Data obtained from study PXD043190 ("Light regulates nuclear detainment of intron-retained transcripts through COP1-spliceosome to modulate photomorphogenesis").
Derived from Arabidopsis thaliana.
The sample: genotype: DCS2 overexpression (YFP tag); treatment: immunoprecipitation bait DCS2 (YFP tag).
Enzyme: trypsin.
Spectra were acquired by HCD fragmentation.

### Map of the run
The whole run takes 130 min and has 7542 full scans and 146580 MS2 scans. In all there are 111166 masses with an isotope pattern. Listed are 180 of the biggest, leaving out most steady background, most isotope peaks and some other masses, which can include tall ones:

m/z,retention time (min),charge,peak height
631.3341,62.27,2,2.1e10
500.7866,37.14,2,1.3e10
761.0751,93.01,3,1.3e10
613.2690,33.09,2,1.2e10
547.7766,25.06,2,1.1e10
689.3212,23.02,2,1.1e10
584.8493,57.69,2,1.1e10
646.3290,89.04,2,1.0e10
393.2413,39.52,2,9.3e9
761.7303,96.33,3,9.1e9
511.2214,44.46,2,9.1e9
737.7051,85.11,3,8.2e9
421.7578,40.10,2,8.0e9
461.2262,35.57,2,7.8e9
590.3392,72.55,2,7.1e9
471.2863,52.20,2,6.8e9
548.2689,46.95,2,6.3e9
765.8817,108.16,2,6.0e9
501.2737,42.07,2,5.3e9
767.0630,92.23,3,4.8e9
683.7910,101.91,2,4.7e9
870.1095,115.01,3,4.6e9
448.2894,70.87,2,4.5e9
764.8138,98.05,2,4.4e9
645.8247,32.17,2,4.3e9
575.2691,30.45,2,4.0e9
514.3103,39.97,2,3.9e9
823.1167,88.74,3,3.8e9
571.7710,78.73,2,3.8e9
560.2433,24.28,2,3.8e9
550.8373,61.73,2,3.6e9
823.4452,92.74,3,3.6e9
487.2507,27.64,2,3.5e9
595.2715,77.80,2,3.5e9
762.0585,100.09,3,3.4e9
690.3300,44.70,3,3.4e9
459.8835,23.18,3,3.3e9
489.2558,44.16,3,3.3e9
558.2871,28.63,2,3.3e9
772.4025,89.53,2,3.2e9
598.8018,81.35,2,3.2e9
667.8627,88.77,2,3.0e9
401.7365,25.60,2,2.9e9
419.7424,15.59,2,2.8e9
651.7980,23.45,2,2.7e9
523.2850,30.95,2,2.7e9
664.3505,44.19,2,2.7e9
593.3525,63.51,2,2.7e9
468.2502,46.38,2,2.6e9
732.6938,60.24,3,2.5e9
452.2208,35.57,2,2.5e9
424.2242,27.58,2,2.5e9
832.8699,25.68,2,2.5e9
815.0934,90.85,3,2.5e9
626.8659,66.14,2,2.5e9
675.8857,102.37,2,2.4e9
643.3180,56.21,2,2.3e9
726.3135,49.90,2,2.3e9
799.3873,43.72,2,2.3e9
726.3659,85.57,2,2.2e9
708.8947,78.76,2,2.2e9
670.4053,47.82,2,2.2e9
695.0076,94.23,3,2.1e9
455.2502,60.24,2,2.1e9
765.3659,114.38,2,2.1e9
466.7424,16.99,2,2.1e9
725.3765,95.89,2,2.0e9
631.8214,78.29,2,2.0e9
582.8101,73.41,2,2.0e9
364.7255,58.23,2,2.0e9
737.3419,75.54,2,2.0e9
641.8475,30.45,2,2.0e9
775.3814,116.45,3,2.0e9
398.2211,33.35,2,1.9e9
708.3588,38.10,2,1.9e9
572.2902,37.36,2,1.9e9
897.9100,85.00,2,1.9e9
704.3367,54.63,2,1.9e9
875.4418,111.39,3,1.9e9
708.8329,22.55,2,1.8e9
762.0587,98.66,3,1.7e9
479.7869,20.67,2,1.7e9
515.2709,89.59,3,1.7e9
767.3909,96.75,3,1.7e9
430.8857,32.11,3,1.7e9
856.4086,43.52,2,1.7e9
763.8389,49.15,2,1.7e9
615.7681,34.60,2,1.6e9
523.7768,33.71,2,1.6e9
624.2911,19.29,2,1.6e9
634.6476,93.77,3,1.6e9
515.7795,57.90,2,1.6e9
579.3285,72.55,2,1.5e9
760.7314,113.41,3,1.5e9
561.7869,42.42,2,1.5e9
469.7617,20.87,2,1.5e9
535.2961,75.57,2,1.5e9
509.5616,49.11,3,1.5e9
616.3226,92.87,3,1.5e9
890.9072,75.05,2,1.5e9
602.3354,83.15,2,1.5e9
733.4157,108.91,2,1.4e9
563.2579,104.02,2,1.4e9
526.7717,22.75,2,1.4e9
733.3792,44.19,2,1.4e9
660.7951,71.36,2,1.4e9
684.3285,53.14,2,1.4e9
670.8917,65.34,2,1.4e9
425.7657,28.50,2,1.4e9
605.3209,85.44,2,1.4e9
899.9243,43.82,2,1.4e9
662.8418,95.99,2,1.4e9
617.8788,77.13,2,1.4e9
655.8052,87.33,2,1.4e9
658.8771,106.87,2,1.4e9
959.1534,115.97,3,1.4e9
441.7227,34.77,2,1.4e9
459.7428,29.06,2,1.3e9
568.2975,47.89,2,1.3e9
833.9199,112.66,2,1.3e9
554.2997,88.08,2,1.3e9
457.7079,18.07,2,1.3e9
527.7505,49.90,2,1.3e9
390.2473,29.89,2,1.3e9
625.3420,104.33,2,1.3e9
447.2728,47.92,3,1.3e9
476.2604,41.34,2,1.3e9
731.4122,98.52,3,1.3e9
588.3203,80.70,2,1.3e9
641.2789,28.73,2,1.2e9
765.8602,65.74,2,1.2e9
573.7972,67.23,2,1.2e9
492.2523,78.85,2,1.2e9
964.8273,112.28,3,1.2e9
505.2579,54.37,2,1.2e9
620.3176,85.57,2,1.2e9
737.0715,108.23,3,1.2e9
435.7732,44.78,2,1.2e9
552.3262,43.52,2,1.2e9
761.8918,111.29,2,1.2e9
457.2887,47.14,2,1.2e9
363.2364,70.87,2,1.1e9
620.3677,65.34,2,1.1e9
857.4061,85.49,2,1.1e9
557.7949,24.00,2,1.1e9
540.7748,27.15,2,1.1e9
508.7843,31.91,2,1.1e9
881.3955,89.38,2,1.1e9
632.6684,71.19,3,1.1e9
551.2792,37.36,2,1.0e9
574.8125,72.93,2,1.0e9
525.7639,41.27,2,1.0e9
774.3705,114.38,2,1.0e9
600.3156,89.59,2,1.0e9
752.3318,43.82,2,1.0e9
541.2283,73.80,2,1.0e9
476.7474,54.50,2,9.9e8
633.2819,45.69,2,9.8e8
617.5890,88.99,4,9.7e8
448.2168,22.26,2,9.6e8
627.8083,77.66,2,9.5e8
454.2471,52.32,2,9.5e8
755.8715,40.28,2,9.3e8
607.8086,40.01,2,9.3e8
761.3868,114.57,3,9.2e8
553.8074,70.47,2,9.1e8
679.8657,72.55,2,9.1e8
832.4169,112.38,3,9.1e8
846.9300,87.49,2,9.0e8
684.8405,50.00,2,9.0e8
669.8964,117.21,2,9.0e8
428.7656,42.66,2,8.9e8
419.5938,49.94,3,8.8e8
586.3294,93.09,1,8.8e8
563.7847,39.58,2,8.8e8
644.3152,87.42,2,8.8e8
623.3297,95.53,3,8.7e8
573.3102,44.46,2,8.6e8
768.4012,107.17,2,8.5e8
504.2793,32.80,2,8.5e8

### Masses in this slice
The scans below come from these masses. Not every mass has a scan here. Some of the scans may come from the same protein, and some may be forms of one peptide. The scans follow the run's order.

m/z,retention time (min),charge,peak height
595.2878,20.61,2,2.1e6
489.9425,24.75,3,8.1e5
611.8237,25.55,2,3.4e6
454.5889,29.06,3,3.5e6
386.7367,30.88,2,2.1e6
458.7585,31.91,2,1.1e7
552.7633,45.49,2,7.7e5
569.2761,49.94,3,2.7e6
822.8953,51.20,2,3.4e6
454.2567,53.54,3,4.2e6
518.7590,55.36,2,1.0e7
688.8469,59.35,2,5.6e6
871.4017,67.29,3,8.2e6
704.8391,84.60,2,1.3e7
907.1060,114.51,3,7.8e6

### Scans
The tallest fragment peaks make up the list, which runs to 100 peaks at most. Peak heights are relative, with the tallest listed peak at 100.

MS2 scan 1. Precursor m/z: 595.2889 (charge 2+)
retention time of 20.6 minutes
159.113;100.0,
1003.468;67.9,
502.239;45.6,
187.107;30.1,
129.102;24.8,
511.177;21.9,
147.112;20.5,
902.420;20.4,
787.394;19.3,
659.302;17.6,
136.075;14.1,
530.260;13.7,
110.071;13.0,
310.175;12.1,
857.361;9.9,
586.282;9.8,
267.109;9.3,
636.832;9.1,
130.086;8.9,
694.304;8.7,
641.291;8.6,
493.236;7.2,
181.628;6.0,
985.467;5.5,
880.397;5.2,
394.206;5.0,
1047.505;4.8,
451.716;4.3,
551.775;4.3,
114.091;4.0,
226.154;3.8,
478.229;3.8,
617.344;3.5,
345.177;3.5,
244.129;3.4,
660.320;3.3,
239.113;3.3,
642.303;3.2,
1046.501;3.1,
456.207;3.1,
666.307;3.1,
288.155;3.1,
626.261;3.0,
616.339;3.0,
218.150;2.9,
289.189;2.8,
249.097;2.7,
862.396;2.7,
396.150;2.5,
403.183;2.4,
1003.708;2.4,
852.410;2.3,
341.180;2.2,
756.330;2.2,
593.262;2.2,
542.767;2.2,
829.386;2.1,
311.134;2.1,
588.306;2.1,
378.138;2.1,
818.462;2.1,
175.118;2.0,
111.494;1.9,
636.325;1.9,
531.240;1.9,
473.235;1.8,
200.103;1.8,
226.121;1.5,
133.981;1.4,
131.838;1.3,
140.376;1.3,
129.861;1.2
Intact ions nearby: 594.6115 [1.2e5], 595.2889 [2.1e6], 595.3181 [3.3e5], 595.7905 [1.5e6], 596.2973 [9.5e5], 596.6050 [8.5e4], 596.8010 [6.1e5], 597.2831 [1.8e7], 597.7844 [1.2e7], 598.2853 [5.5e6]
Top hit: SVTDKEGYYK
Reliability: firm, 99%
Other contenders: none found
Protein: hypothetical protein (AT9943_LOCUS14298, A0A7G2EWY5)
Assignments:
y1: 147.112
y2: 310.175
y3: 473.235
y4: 530.260
y5: 659.302
y6: 787.394
y6++: 394.206
y7: 902.420
y7++: 451.716
y8: 1003.468
y8++: 502.239
y9++: 551.775
b2: 187.107
b3: 288.155
b4: 403.183
b6: 660.320
b8: 880.397
y1-H2O: 129.102
y1-NH3: 130.086
y3-NH3: 456.207
y5-H2O: 641.291
y8-H2O: 985.467
y8-H2O++: 493.236
y9-H2O++: 542.767
b6-H2O: 642.303
b8-H2O: 862.396
a2: 159.113
a8: 852.410
p-H2O++: 586.282
DK internal: 244.129
TDK internal: 345.177
KEGY internal: 478.229
immonium Y: 136.075

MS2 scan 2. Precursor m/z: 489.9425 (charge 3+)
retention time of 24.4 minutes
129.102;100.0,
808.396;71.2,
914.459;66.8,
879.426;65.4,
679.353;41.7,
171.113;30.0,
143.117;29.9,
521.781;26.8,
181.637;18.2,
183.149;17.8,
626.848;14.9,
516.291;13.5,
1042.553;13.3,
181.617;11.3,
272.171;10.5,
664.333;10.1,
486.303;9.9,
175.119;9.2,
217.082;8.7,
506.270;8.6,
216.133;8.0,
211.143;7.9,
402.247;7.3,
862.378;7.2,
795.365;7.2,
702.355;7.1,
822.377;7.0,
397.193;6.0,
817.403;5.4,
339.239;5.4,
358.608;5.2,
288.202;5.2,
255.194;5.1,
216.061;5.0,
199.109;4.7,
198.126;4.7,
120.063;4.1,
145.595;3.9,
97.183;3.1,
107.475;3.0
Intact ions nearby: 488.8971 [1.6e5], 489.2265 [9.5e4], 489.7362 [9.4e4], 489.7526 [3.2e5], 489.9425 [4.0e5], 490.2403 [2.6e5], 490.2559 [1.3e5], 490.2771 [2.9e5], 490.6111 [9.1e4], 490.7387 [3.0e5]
Top hit: SKPIKPTDDITPR
Reliability: firm, 98%
Other contenders: none found
Protein: Cytochrome P450 72A14 (CYP72A14, Q9LUC6)
Assignments:
y1: 175.119
y2: 272.171
y4: 486.303
y7: 817.403
y8: 914.459
y9: 1042.553
y9++: 521.781
y11++: 626.848
b2: 216.133
b2-H2O: 198.126
b2-NH3: 199.109
KPI internal: 339.239

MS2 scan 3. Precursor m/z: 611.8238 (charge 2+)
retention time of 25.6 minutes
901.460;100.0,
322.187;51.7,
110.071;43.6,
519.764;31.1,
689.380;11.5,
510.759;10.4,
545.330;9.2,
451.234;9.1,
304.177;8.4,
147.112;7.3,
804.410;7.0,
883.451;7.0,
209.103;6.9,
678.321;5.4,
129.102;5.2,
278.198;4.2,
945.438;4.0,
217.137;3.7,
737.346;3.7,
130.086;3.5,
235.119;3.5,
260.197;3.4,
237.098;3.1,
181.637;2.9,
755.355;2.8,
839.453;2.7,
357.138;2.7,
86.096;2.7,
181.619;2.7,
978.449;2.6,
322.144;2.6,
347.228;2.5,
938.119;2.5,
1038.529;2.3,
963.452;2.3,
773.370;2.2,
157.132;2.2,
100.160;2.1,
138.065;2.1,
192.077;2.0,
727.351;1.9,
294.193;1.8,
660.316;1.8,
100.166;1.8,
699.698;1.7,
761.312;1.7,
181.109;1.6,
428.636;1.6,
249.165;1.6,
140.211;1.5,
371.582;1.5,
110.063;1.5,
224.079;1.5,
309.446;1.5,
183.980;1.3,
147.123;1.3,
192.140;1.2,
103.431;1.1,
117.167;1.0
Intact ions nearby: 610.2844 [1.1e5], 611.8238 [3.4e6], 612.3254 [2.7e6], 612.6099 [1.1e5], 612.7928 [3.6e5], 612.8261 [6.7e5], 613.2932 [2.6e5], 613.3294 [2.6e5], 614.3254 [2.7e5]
Top hit: IAHPDGSPTSLK
Reliability: firm, 99%
Other contenders: none found
Protein: hypothetical protein (AT9943_LOCUS14298, A0A7G2EWY5)
Assignments:
y1: 147.112
y2: 260.197
y3: 347.228
y5: 545.330
y7: 689.380
y8: 804.410
y9: 901.460
y9++: 451.234
y10: 1038.529
y10++: 519.764
b3: 322.187
b7: 678.321
b10: 963.452
y1-H2O: 129.102
y1-NH3: 130.086
y9-H2O: 883.451
y10-H2O++: 510.759
b3-H2O: 304.177
b7-H2O: 660.316
b10-H2O: 945.438
a2: 157.132
a3: 294.193
AH-CO internal: 181.109
AH internal: 209.103
HP internal: 235.119
PDGS internal: 357.138
immonium L/I: 86.096
immonium H: 110.071

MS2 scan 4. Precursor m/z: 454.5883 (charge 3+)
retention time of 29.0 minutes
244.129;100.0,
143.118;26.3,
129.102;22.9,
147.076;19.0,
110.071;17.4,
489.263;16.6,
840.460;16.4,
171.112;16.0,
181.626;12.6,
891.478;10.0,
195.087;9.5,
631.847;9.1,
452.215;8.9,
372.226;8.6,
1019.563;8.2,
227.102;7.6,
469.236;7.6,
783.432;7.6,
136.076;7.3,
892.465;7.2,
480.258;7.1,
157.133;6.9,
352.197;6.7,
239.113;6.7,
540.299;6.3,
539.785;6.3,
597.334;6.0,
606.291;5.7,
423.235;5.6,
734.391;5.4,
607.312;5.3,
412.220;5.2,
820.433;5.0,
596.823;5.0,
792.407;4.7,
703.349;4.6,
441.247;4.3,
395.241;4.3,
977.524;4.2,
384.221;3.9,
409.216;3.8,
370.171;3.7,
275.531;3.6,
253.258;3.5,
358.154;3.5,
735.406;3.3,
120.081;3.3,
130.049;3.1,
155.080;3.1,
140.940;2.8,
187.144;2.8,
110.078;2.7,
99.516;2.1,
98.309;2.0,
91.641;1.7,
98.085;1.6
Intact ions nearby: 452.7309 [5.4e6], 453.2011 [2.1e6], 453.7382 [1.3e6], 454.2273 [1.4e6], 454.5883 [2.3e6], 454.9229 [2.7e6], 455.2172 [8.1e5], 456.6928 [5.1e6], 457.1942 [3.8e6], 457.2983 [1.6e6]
Top hit: VALTHGPTNVKPQ
Reliability: firm, 99%
Other contenders: none found
Protein: hypothetical protein (AT9943_LOCUS14298, A0A7G2EWY5)
Assignments:
y1: 147.076
y2: 244.129
y3: 372.226
y7: 783.432
y8: 840.460
y9: 977.524
y9++: 489.263
y10++: 539.785
y12++: 631.847
b2: 171.112
b9: 891.478
y1-NH3: 130.049
y2-NH3: 227.102
y8-NH3++: 412.220
y9-H2O++: 480.258
a2: 143.118
GP internal: 155.080
HG internal: 195.087
TH internal: 239.113
LTH internal: 352.197
GPTN internal: 370.171
ALTH internal: 423.235
immonium H: 110.071

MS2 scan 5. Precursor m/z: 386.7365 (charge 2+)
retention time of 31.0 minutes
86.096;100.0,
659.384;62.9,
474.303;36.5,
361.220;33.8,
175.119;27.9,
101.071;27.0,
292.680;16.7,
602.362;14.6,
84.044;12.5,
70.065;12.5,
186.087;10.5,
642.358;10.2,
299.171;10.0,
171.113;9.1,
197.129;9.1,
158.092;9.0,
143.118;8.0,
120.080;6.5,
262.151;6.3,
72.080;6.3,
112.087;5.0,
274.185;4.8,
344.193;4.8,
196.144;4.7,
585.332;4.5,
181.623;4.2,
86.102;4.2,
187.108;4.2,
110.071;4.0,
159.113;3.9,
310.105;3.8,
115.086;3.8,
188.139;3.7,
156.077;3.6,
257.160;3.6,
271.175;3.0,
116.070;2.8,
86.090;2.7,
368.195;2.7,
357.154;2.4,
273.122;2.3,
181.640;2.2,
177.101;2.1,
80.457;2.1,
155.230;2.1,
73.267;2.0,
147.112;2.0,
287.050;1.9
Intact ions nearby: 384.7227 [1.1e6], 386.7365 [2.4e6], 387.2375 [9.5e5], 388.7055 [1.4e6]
Top hit: LGQISVR
Reliability: firm, 99%
Other contenders: none found
Protein: hypothetical protein (AT9943_LOCUS14298, A0A7G2EWY5)
Assignments:
y1: 175.119
y2: 274.185
y3: 361.220
y4: 474.303
y5: 602.362
y6: 659.384
b2: 171.113
b3: 299.171
y1-NH3: 158.092
y2-NH3: 257.160
y3-NH3: 344.193
y5-NH3: 585.332
y5-H2O++: 292.680
y6-NH3: 642.358
a2: 143.118
a3: 271.175
SV-CO internal: 159.113
GQ internal: 186.087
SV internal: 187.108
immonium V: 72.080
immonium Q-NH3: 84.044
immonium L/I: 86.096
immonium Q: 101.071
immonium R-NH3: 112.087

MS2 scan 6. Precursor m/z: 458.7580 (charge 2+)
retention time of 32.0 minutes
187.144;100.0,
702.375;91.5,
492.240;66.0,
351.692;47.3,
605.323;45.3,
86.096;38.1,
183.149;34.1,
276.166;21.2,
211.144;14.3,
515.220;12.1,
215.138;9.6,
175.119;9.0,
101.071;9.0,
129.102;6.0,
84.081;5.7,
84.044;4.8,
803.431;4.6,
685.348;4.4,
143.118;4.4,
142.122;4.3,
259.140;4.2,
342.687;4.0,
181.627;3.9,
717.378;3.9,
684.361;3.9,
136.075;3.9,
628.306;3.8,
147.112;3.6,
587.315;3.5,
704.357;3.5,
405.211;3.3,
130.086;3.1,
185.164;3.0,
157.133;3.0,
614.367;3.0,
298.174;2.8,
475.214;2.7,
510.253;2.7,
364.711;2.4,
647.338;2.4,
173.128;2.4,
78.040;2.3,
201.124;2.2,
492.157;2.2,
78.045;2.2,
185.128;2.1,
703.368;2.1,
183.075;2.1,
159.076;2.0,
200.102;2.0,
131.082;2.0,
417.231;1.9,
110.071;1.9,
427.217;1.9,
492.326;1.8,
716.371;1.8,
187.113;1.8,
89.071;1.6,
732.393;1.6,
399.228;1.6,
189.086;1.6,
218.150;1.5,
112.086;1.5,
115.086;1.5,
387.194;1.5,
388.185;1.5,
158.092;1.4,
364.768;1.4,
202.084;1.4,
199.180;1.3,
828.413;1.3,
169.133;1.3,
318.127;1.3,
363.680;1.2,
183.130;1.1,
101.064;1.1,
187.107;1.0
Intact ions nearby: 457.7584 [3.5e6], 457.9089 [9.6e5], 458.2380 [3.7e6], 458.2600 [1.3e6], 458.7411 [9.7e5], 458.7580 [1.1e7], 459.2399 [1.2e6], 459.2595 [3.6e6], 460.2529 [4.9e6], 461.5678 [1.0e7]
Top hit: TIPLSETR
Reliability: firm, 99%
Other contenders: none found
Protein: Initiation factor 4F subunit (DUF1350) (T18D12_110, Q9M236)
Assignments:
y1: 175.119
y2: 276.166
y3: 405.211
y4: 492.240
y5: 605.323
y6: 702.375
y6++: 351.692
b2: 215.138
y1-NH3: 158.092
y2-NH3: 259.140
y3-H2O: 387.194
y3-NH3: 388.185
y4-NH3: 475.214
y5-H2O: 587.315
y6-H2O: 684.361
y6-NH3: 685.348
y6-H2O++: 342.687
y7-H2O++: 399.228
a2: 187.144
LS-CO internal: 173.128
IP-CO internal: 183.149
LS internal: 201.124
IP internal: 211.144
PLS internal: 298.174
SET internal: 318.127
PLSE internal: 427.217
immonium E-H2O: 84.044
immonium L/I: 86.096
immonium R-NH3: 112.086

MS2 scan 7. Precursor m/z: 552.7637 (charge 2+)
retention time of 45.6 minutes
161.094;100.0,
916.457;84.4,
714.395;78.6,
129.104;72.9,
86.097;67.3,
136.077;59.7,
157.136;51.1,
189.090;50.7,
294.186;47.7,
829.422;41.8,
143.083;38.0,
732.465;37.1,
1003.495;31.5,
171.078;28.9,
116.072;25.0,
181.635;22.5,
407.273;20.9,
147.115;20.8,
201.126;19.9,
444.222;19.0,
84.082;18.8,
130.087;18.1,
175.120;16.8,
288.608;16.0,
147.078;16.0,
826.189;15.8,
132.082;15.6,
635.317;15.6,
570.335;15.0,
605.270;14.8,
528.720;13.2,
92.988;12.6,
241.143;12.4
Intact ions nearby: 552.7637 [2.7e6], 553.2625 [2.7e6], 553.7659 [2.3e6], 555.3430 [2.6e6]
Top hit: TSSDGSYLFK
Reliability: firm, 99%
Other contenders: none found
Protein: hypothetical protein (AT9943_LOCUS14298, A0A7G2EWY5)
Assignments:
y1: 147.115
y2: 294.186
y3: 407.273
y4: 570.335
y6: 714.395
y7: 829.422
y8: 916.457
y9: 1003.495
b2: 189.090
y1-H2O: 129.104
y1-NH3: 130.087
b2-H2O: 171.078
a2: 161.094
immonium K-NH3: 84.082
immonium L/I: 86.097
immonium Y: 136.077

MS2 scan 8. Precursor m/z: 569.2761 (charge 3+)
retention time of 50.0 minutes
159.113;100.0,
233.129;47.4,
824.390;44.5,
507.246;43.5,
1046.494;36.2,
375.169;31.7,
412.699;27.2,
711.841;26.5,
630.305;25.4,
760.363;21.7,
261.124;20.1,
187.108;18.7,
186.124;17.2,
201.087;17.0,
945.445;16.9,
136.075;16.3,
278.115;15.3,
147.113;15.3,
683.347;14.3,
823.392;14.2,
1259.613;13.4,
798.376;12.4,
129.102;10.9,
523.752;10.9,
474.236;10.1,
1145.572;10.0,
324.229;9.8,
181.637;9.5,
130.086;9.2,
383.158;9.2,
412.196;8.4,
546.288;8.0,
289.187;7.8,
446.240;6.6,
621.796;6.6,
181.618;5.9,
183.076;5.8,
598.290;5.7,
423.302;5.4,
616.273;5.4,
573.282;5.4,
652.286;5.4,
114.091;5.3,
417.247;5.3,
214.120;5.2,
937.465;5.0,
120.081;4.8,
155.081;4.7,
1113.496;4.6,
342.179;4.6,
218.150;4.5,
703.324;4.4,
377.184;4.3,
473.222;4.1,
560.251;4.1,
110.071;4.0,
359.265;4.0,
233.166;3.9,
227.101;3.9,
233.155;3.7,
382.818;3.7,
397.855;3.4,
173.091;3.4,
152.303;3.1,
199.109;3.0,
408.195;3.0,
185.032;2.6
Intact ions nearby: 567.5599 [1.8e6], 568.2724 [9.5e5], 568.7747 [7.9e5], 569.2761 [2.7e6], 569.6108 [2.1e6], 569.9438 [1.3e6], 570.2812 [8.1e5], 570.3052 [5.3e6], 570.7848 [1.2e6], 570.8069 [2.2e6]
Top hit: SVPYNVTFDHEQAAK
Reliability: firm, 99%
Other contenders: none found
Protein: Initiation factor 4F subunit (DUF1350) (T18D12_110, Q9M236)
Assignments:
y1: 147.113
y2: 218.150
y3: 289.187
y4: 417.247
y5: 546.288
y6: 683.347
y6++: 342.179
y7: 798.376
y8: 945.445
y8++: 473.222
y9: 1046.494
y9++: 523.752
y10: 1145.572
y10++: 573.282
y11: 1259.613
y11++: 630.305
y12++: 711.841
y13++: 760.363
y13+++: 507.246
b2: 187.108
y1-H2O: 129.102
y1-NH3: 130.086
y11-NH3++: 621.796
y12-NH3++: 703.324
a2: 159.113
NV-CO internal: 186.124
NV internal: 214.120
PY-CO internal: 233.129
PY internal: 261.124
YN internal: 278.115
PYN internal: 375.169
YNV internal: 377.184
VPYN internal: 474.236
immonium H: 110.071
immonium F: 120.081
immonium Y: 136.075

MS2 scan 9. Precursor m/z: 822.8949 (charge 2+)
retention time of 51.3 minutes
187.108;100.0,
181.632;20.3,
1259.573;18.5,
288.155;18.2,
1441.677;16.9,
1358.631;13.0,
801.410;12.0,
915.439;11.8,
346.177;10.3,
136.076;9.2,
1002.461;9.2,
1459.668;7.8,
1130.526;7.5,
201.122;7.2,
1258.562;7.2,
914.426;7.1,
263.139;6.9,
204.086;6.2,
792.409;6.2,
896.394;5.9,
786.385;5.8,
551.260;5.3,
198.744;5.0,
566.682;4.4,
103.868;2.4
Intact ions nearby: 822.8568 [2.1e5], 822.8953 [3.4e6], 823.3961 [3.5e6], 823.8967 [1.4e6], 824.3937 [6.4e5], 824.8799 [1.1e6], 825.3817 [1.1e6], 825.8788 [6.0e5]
Top hit: YSIVADHQSQEVTPA
Reliability: good, 90%
Other contenders: none found
Protein: hypothetical protein (AT9943_LOCUS14298, A0A7G2EWY5)
Assignments:
y2: 187.108
y3: 288.155
b7: 786.385
b8: 914.426
b11: 1258.562
b3-H2O: 346.177
b13-NH3: 1441.677
SI internal: 201.122
immonium Y: 136.076

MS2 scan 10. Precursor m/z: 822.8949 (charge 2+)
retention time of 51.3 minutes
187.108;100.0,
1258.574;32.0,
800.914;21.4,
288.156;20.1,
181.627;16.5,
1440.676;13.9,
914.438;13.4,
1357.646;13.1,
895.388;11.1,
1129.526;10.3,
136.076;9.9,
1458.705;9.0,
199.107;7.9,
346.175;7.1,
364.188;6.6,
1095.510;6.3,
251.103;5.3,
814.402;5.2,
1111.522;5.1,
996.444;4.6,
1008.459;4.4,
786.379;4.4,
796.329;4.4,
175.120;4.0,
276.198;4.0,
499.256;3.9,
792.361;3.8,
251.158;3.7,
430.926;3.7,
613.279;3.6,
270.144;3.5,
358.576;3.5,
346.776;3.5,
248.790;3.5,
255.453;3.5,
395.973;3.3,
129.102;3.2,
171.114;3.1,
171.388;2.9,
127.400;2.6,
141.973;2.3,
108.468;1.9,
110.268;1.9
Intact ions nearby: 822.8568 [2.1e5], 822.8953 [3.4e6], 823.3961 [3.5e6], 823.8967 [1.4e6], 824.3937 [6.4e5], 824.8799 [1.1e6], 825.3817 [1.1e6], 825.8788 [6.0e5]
Same precursor as scan 9 and at about the same time. The peaks in common include scan 9's b7, b8, b11, y2 and y3.
Top hit: YSIVADHQSQEVTPA
Reliability: firm, 99%
Other contenders: none found
Protein: hypothetical protein (AT9943_LOCUS14298, A0A7G2EWY5)
Assignments:
y2: 187.108
y3: 288.156
b2: 251.103
b3: 364.188
b7: 786.379
b8: 914.438
b10: 1129.526
b11: 1258.574
b12: 1357.646
b13: 1458.705
y3-H2O: 270.144
b3-H2O: 346.175
b13-H2O: 1440.676
VA internal: 171.114
TP internal: 199.107
immonium Y: 136.076

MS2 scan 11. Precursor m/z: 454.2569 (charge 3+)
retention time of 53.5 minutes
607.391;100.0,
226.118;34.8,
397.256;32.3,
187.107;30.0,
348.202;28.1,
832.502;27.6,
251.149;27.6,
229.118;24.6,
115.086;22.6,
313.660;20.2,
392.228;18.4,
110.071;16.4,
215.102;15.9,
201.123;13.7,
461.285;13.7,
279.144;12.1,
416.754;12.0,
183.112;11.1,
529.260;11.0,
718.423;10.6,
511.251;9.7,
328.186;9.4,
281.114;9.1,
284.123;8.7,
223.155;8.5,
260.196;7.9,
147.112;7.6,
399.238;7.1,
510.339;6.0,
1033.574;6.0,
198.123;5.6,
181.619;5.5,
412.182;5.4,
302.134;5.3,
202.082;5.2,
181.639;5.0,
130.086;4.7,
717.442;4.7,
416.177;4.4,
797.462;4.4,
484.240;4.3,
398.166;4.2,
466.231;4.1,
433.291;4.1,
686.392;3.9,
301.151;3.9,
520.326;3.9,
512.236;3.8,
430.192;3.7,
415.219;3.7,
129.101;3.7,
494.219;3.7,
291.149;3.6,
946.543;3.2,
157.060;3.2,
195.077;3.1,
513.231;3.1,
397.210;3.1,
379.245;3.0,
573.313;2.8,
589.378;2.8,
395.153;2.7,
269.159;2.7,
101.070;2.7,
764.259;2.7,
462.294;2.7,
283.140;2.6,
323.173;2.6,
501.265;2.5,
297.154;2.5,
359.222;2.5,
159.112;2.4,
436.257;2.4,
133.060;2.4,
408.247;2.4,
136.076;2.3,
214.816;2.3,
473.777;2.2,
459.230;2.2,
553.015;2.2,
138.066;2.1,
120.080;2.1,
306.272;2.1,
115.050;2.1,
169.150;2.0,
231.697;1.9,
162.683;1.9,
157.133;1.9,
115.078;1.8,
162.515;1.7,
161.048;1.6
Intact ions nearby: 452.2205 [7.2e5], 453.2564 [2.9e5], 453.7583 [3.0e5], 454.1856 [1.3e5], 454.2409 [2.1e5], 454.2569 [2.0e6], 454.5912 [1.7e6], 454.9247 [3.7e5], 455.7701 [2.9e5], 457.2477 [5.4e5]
Top hit: IDVSNPQPIHLK
Reliability: firm, 99%
Other contenders: none found
Protein: hypothetical protein (AT9943_LOCUS14298, A0A7G2EWY5)
Assignments:
y1: 147.112
y2: 260.196
y3: 397.256
y4: 510.339
y5: 607.391
y7: 832.502
y7++: 416.754
y8: 946.543
y8++: 473.777
y9: 1033.574
b2: 229.118
b3: 328.186
b4: 415.219
b5: 529.260
y1-H2O: 129.101
y1-NH3: 130.086
y3-H2O: 379.245
y6-NH3: 718.423
b4-H2O: 397.210
b5-H2O: 511.251
b5-NH3: 512.236
a2: 201.123
a5: 501.265
VS-CO internal: 159.112
VS internal: 187.107
PQ-CO internal: 198.123
SN internal: 202.082
DV internal: 215.102
IH-CO internal: 223.155
PQ internal: 226.118
IH internal: 251.149
VSN-H2O internal: 283.140
DVS-H2O internal: 284.123
VSN internal: 301.151
DVS internal: 302.134
PQP internal: 323.173
PIH internal: 348.202
DVSN internal: 416.177
PQPI internal: 436.257
PIHL internal: 461.285
PQPIH internal: 573.313
immonium Q: 101.070
immonium H: 110.071

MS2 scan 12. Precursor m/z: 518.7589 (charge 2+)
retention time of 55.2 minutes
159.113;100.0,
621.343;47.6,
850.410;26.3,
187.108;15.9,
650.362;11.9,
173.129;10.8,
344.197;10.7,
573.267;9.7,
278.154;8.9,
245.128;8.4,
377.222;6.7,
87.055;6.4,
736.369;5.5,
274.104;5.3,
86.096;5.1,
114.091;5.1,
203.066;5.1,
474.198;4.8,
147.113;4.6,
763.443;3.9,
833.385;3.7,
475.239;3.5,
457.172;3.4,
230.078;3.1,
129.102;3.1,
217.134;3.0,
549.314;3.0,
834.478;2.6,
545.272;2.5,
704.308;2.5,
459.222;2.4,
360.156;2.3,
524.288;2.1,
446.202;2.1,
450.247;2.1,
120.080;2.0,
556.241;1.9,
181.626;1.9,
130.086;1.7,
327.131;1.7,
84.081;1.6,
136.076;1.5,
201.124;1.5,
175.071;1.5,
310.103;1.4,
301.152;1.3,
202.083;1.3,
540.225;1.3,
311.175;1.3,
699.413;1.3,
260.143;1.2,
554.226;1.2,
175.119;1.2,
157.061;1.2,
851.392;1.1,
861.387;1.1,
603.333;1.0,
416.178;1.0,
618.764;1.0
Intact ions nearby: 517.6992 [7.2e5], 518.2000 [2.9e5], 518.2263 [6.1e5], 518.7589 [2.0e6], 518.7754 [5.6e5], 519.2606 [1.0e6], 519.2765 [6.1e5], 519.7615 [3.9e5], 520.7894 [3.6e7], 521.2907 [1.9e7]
Top hit: SVNDPFVMK
Reliability: firm, 99%
Other contenders: none found
Protein: Peroxiredoxin-2B (PRXIIB, Q9XEX2) (or a close relative)
Assignments:
y1: 147.113
y2: 278.154
y3: 377.222
y4: 524.288
y5: 621.343
y5++: 311.175
y6: 736.369
y7: 850.410
b2: 187.108
b3: 301.152
b4: 416.178
y1-H2O: 129.102
y1-NH3: 130.086
y2-H2O: 260.143
y7-NH3: 833.385
a2: 159.113
ND-CO internal: 202.083
PF-CO internal: 217.134
ND internal: 230.078
PF internal: 245.128
NDP internal: 327.131
PFV internal: 344.197
DPF internal: 360.156
DPFV internal: 459.222
NDPF internal: 474.198
PFVM internal: 475.239
immonium K-NH3: 84.081
immonium N: 87.055
immonium F: 120.080

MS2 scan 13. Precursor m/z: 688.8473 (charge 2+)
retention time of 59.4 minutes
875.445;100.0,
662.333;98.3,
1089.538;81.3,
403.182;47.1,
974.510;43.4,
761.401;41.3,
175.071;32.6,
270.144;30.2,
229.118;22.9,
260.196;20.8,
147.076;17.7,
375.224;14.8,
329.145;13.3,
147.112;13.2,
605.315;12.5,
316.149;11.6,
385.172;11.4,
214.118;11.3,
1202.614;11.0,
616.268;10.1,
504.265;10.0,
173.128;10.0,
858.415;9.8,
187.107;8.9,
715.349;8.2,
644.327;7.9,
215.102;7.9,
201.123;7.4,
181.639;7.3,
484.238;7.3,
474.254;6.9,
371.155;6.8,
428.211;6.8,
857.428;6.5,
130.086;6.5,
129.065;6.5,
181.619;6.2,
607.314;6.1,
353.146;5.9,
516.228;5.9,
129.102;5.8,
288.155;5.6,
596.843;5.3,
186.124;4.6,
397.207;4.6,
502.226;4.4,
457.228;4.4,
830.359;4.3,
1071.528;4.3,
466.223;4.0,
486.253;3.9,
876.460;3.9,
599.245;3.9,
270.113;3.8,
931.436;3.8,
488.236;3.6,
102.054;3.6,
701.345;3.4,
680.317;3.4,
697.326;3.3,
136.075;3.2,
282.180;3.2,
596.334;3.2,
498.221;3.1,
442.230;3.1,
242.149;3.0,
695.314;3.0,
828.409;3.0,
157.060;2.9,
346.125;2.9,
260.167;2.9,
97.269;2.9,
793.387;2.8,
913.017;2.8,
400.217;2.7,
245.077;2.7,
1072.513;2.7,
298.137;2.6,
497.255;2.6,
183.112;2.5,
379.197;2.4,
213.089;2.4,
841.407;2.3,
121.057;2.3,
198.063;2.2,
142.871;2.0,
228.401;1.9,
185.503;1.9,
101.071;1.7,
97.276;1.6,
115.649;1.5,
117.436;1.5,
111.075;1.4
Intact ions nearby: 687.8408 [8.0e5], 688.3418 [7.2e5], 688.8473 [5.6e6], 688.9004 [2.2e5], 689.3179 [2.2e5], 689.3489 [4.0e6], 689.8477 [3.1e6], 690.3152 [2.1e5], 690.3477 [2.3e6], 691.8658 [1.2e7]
Top hit: SSIDVNVGTEDIK
Reliability: firm, 99%
Other contenders: none found
Protein: hypothetical protein (AT9943_LOCUS14298, A0A7G2EWY5)
Assignments:
y1: 147.112
y2: 260.196
y3: 375.224
y4: 504.265
y5: 605.315
y6: 662.333
y7: 761.401
y8: 875.445
y9: 974.510
y10: 1089.538
y11: 1202.614
b2: 175.071
b3: 288.155
b4: 403.182
y1-H2O: 129.102
y1-NH3: 130.086
y4-H2O: 486.253
y6-H2O: 644.327
y8-H2O: 857.428
y8-NH3: 858.415
y10-H2O: 1071.528
y10-NH3: 1072.513
b2-H2O: 157.060
b3-H2O: 270.144
b4-H2O: 385.172
b5-H2O: 484.238
a2: 147.076
SI-CO internal: 173.128
SI-H2O internal: 183.112
VN-CO internal: 186.124
DV-CO internal: 187.107
SI internal: 201.123
VN internal: 214.118
DV internal: 215.102
ID internal: 229.118
ED internal: 245.077
SID-H2O internal: 298.137
SID internal: 316.149
DVN internal: 329.145
TED internal: 346.125
DVNV internal: 428.211
IDVN internal: 442.230
immonium E: 102.054

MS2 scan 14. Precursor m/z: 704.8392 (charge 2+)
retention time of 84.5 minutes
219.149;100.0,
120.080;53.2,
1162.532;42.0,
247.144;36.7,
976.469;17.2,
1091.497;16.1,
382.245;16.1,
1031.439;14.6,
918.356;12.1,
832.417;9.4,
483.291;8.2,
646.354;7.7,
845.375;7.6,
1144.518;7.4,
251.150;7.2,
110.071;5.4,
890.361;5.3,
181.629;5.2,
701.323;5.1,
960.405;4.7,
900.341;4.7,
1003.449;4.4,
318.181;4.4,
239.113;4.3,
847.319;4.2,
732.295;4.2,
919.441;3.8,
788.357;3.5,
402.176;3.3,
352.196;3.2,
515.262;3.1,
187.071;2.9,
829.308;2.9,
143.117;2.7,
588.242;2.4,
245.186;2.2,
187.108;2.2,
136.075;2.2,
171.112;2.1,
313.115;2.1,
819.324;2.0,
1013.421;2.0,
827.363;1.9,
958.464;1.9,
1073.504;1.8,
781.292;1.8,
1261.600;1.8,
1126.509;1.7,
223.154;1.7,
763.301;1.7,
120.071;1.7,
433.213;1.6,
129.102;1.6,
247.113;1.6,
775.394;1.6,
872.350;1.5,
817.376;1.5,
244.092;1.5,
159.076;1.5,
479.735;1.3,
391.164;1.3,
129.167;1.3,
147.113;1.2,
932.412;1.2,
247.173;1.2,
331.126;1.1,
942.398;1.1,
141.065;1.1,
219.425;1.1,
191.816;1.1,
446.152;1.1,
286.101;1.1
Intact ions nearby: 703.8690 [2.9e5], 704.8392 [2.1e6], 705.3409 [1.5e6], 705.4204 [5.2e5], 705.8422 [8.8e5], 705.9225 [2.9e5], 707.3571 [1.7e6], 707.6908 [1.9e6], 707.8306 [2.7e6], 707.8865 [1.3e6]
Top hit: FVADGSGEYTHLL
Reliability: firm, 99%
Other contenders: none found
Protein: Peroxiredoxin-2B (PRXIIB, Q9XEX2) (or a close relative)
Assignments:
y2: 245.186
y3: 382.245
y4: 483.291
y5: 646.354
y6: 775.394
y7: 832.417
y8: 919.441
y9: 976.469
y10: 1091.497
y11: 1162.532
y12: 1261.600
b2: 247.144
b3: 318.181
y9-H2O: 958.464
y9-H2O++: 479.735
y11-H2O: 1144.518
a2: 219.149
VA-CO internal: 143.117
AD-CO internal: 159.076
VA internal: 171.112
AD internal: 187.071
HL-CO internal: 223.154
TH internal: 239.113
ADG internal: 244.092
HL internal: 251.150
ADGS internal: 331.126
THL internal: 352.196
YTH internal: 402.176
YTHL internal: 515.262
immonium H: 110.071
immonium F: 120.080
immonium Y: 136.075

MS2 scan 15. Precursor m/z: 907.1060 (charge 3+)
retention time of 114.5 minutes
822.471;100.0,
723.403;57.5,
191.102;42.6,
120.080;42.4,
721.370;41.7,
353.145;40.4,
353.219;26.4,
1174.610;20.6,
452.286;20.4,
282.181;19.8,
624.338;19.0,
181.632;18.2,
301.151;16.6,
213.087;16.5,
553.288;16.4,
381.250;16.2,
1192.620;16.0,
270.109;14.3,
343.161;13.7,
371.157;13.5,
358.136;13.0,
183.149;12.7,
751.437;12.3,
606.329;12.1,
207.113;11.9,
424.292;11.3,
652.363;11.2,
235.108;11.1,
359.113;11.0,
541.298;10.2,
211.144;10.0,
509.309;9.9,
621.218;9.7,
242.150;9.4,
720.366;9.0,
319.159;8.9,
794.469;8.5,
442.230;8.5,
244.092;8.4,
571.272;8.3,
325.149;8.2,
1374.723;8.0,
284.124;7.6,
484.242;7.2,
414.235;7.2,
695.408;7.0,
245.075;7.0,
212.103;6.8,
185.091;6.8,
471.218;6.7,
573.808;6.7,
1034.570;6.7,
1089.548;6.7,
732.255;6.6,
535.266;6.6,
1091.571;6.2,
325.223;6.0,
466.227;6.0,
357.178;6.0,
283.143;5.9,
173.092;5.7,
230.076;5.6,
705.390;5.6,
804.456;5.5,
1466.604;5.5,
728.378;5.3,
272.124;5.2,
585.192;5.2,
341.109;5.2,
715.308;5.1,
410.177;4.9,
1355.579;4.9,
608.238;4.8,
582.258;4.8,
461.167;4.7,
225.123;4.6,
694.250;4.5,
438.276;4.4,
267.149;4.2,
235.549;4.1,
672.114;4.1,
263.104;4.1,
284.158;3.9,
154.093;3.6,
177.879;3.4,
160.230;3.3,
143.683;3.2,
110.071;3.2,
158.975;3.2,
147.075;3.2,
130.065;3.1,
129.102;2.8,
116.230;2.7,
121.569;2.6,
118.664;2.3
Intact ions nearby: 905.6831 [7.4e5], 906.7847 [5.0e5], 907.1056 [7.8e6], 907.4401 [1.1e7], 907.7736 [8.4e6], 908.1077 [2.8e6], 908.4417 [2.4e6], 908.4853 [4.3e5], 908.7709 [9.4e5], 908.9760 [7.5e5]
Top hit: APIAVGDVVPDGTISFFDENDQLQTA
Reliability: good, 90%
Other contenders: none found
Protein: Peroxiredoxin-2B (PRXIIB, Q9XEX2)
Assignments:
y2: 191.102
y3: 319.159
b3: 282.181
b4: 353.219
b5: 452.286
b6: 509.309
b7: 624.338
b8: 723.403
b9: 822.471
b12: 1091.571
b13: 1192.620
y2-H2O: 173.092
y3-H2O: 301.151
y4-H2O: 414.235
b7-H2O: 606.329
b8-H2O: 705.390
b9-H2O: 804.456
b13-H2O: 1174.610
b15-H2O: 1374.723
a4: 325.223
a5: 424.292
a8: 695.408
PI-CO internal: 183.149
PD-CO internal: 185.091
SF-CO internal: 207.113
PI internal: 211.144
PD internal: 213.087
ND internal: 230.076
SF internal: 235.108
QL internal: 242.150
EN internal: 244.092
DE internal: 245.075
FD internal: 263.104
PDG internal: 270.109
VGD internal: 272.124
AVGD internal: 343.161
DQL internal: 357.178
NDQ internal: 358.136
PDGT internal: 371.157
PIAV internal: 381.250
NDQL internal: 471.218
PDGTI internal: 484.242
PDGTIS internal: 571.272
immonium F: 120.080

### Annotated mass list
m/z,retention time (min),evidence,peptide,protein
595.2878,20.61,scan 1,SVTDKEGYYK,hypothetical protein (A0A7G2EWY5)
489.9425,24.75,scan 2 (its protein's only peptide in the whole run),SKPIKPTDDITPR,CYP72A14 (rests on one peptide)
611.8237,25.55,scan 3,IAHPDGSPTSLK,hypothetical protein (A0A7G2EWY5)
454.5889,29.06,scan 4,VALTHGPTNVKPQ,hypothetical protein (A0A7G2EWY5)
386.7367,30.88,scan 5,LGQISVR,hypothetical protein (A0A7G2EWY5)
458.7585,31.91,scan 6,TIPLSETR,Initiation factor 4F subunit (DUF1350) (Q9M236)
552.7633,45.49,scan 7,TSSDGSYLFK,hypothetical protein (A0A7G2EWY5)
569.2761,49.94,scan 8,SVPYNVTFDHEQAAK,Initiation factor 4F subunit (DUF1350) (Q9M236)
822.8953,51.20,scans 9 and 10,YSIVADHQSQEVTPA,hypothetical protein (A0A7G2EWY5)
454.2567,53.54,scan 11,IDVSNPQPIHLK,hypothetical protein (A0A7G2EWY5)
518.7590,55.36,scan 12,SVNDPFVMK,PRXIIB (or a close relative)
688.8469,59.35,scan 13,SSIDVNVGTEDIK,hypothetical protein (A0A7G2EWY5)
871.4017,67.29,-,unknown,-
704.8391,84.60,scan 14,FVADGSGEYTHLL,PRXIIB (or a close relative)
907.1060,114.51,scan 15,APIAVGDVVPDGTISFFDENDQLQTA,PRXIIB

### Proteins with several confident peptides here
- Scans 1, 3, 4, 5, 7, 9, 10, 11 and 13: 8 peptides of hypothetical protein (AT9943_LOCUS14298, A0A7G2EWY5). These scans cover residues 207-216, 392-401, 461-473, 606-618, 641-652, 686-697, 886-892 and 1162-1176 of its 1230 residues.
- Scans 6 and 8: 2 peptides of Initiation factor 4F subunit (DUF1350) (T18D12_110, Q9M236). These scans cover residues 98-112 and 351-358 of its 373 residues.
- Scans 12, 14 and 15: 3 peptides of Peroxiredoxin-2B (PRXIIB, Q9XEX2). These scans cover residues 2-27, 78-86 and 100-112 of its 162 residues. 2 of the peptides could also come from a close relative.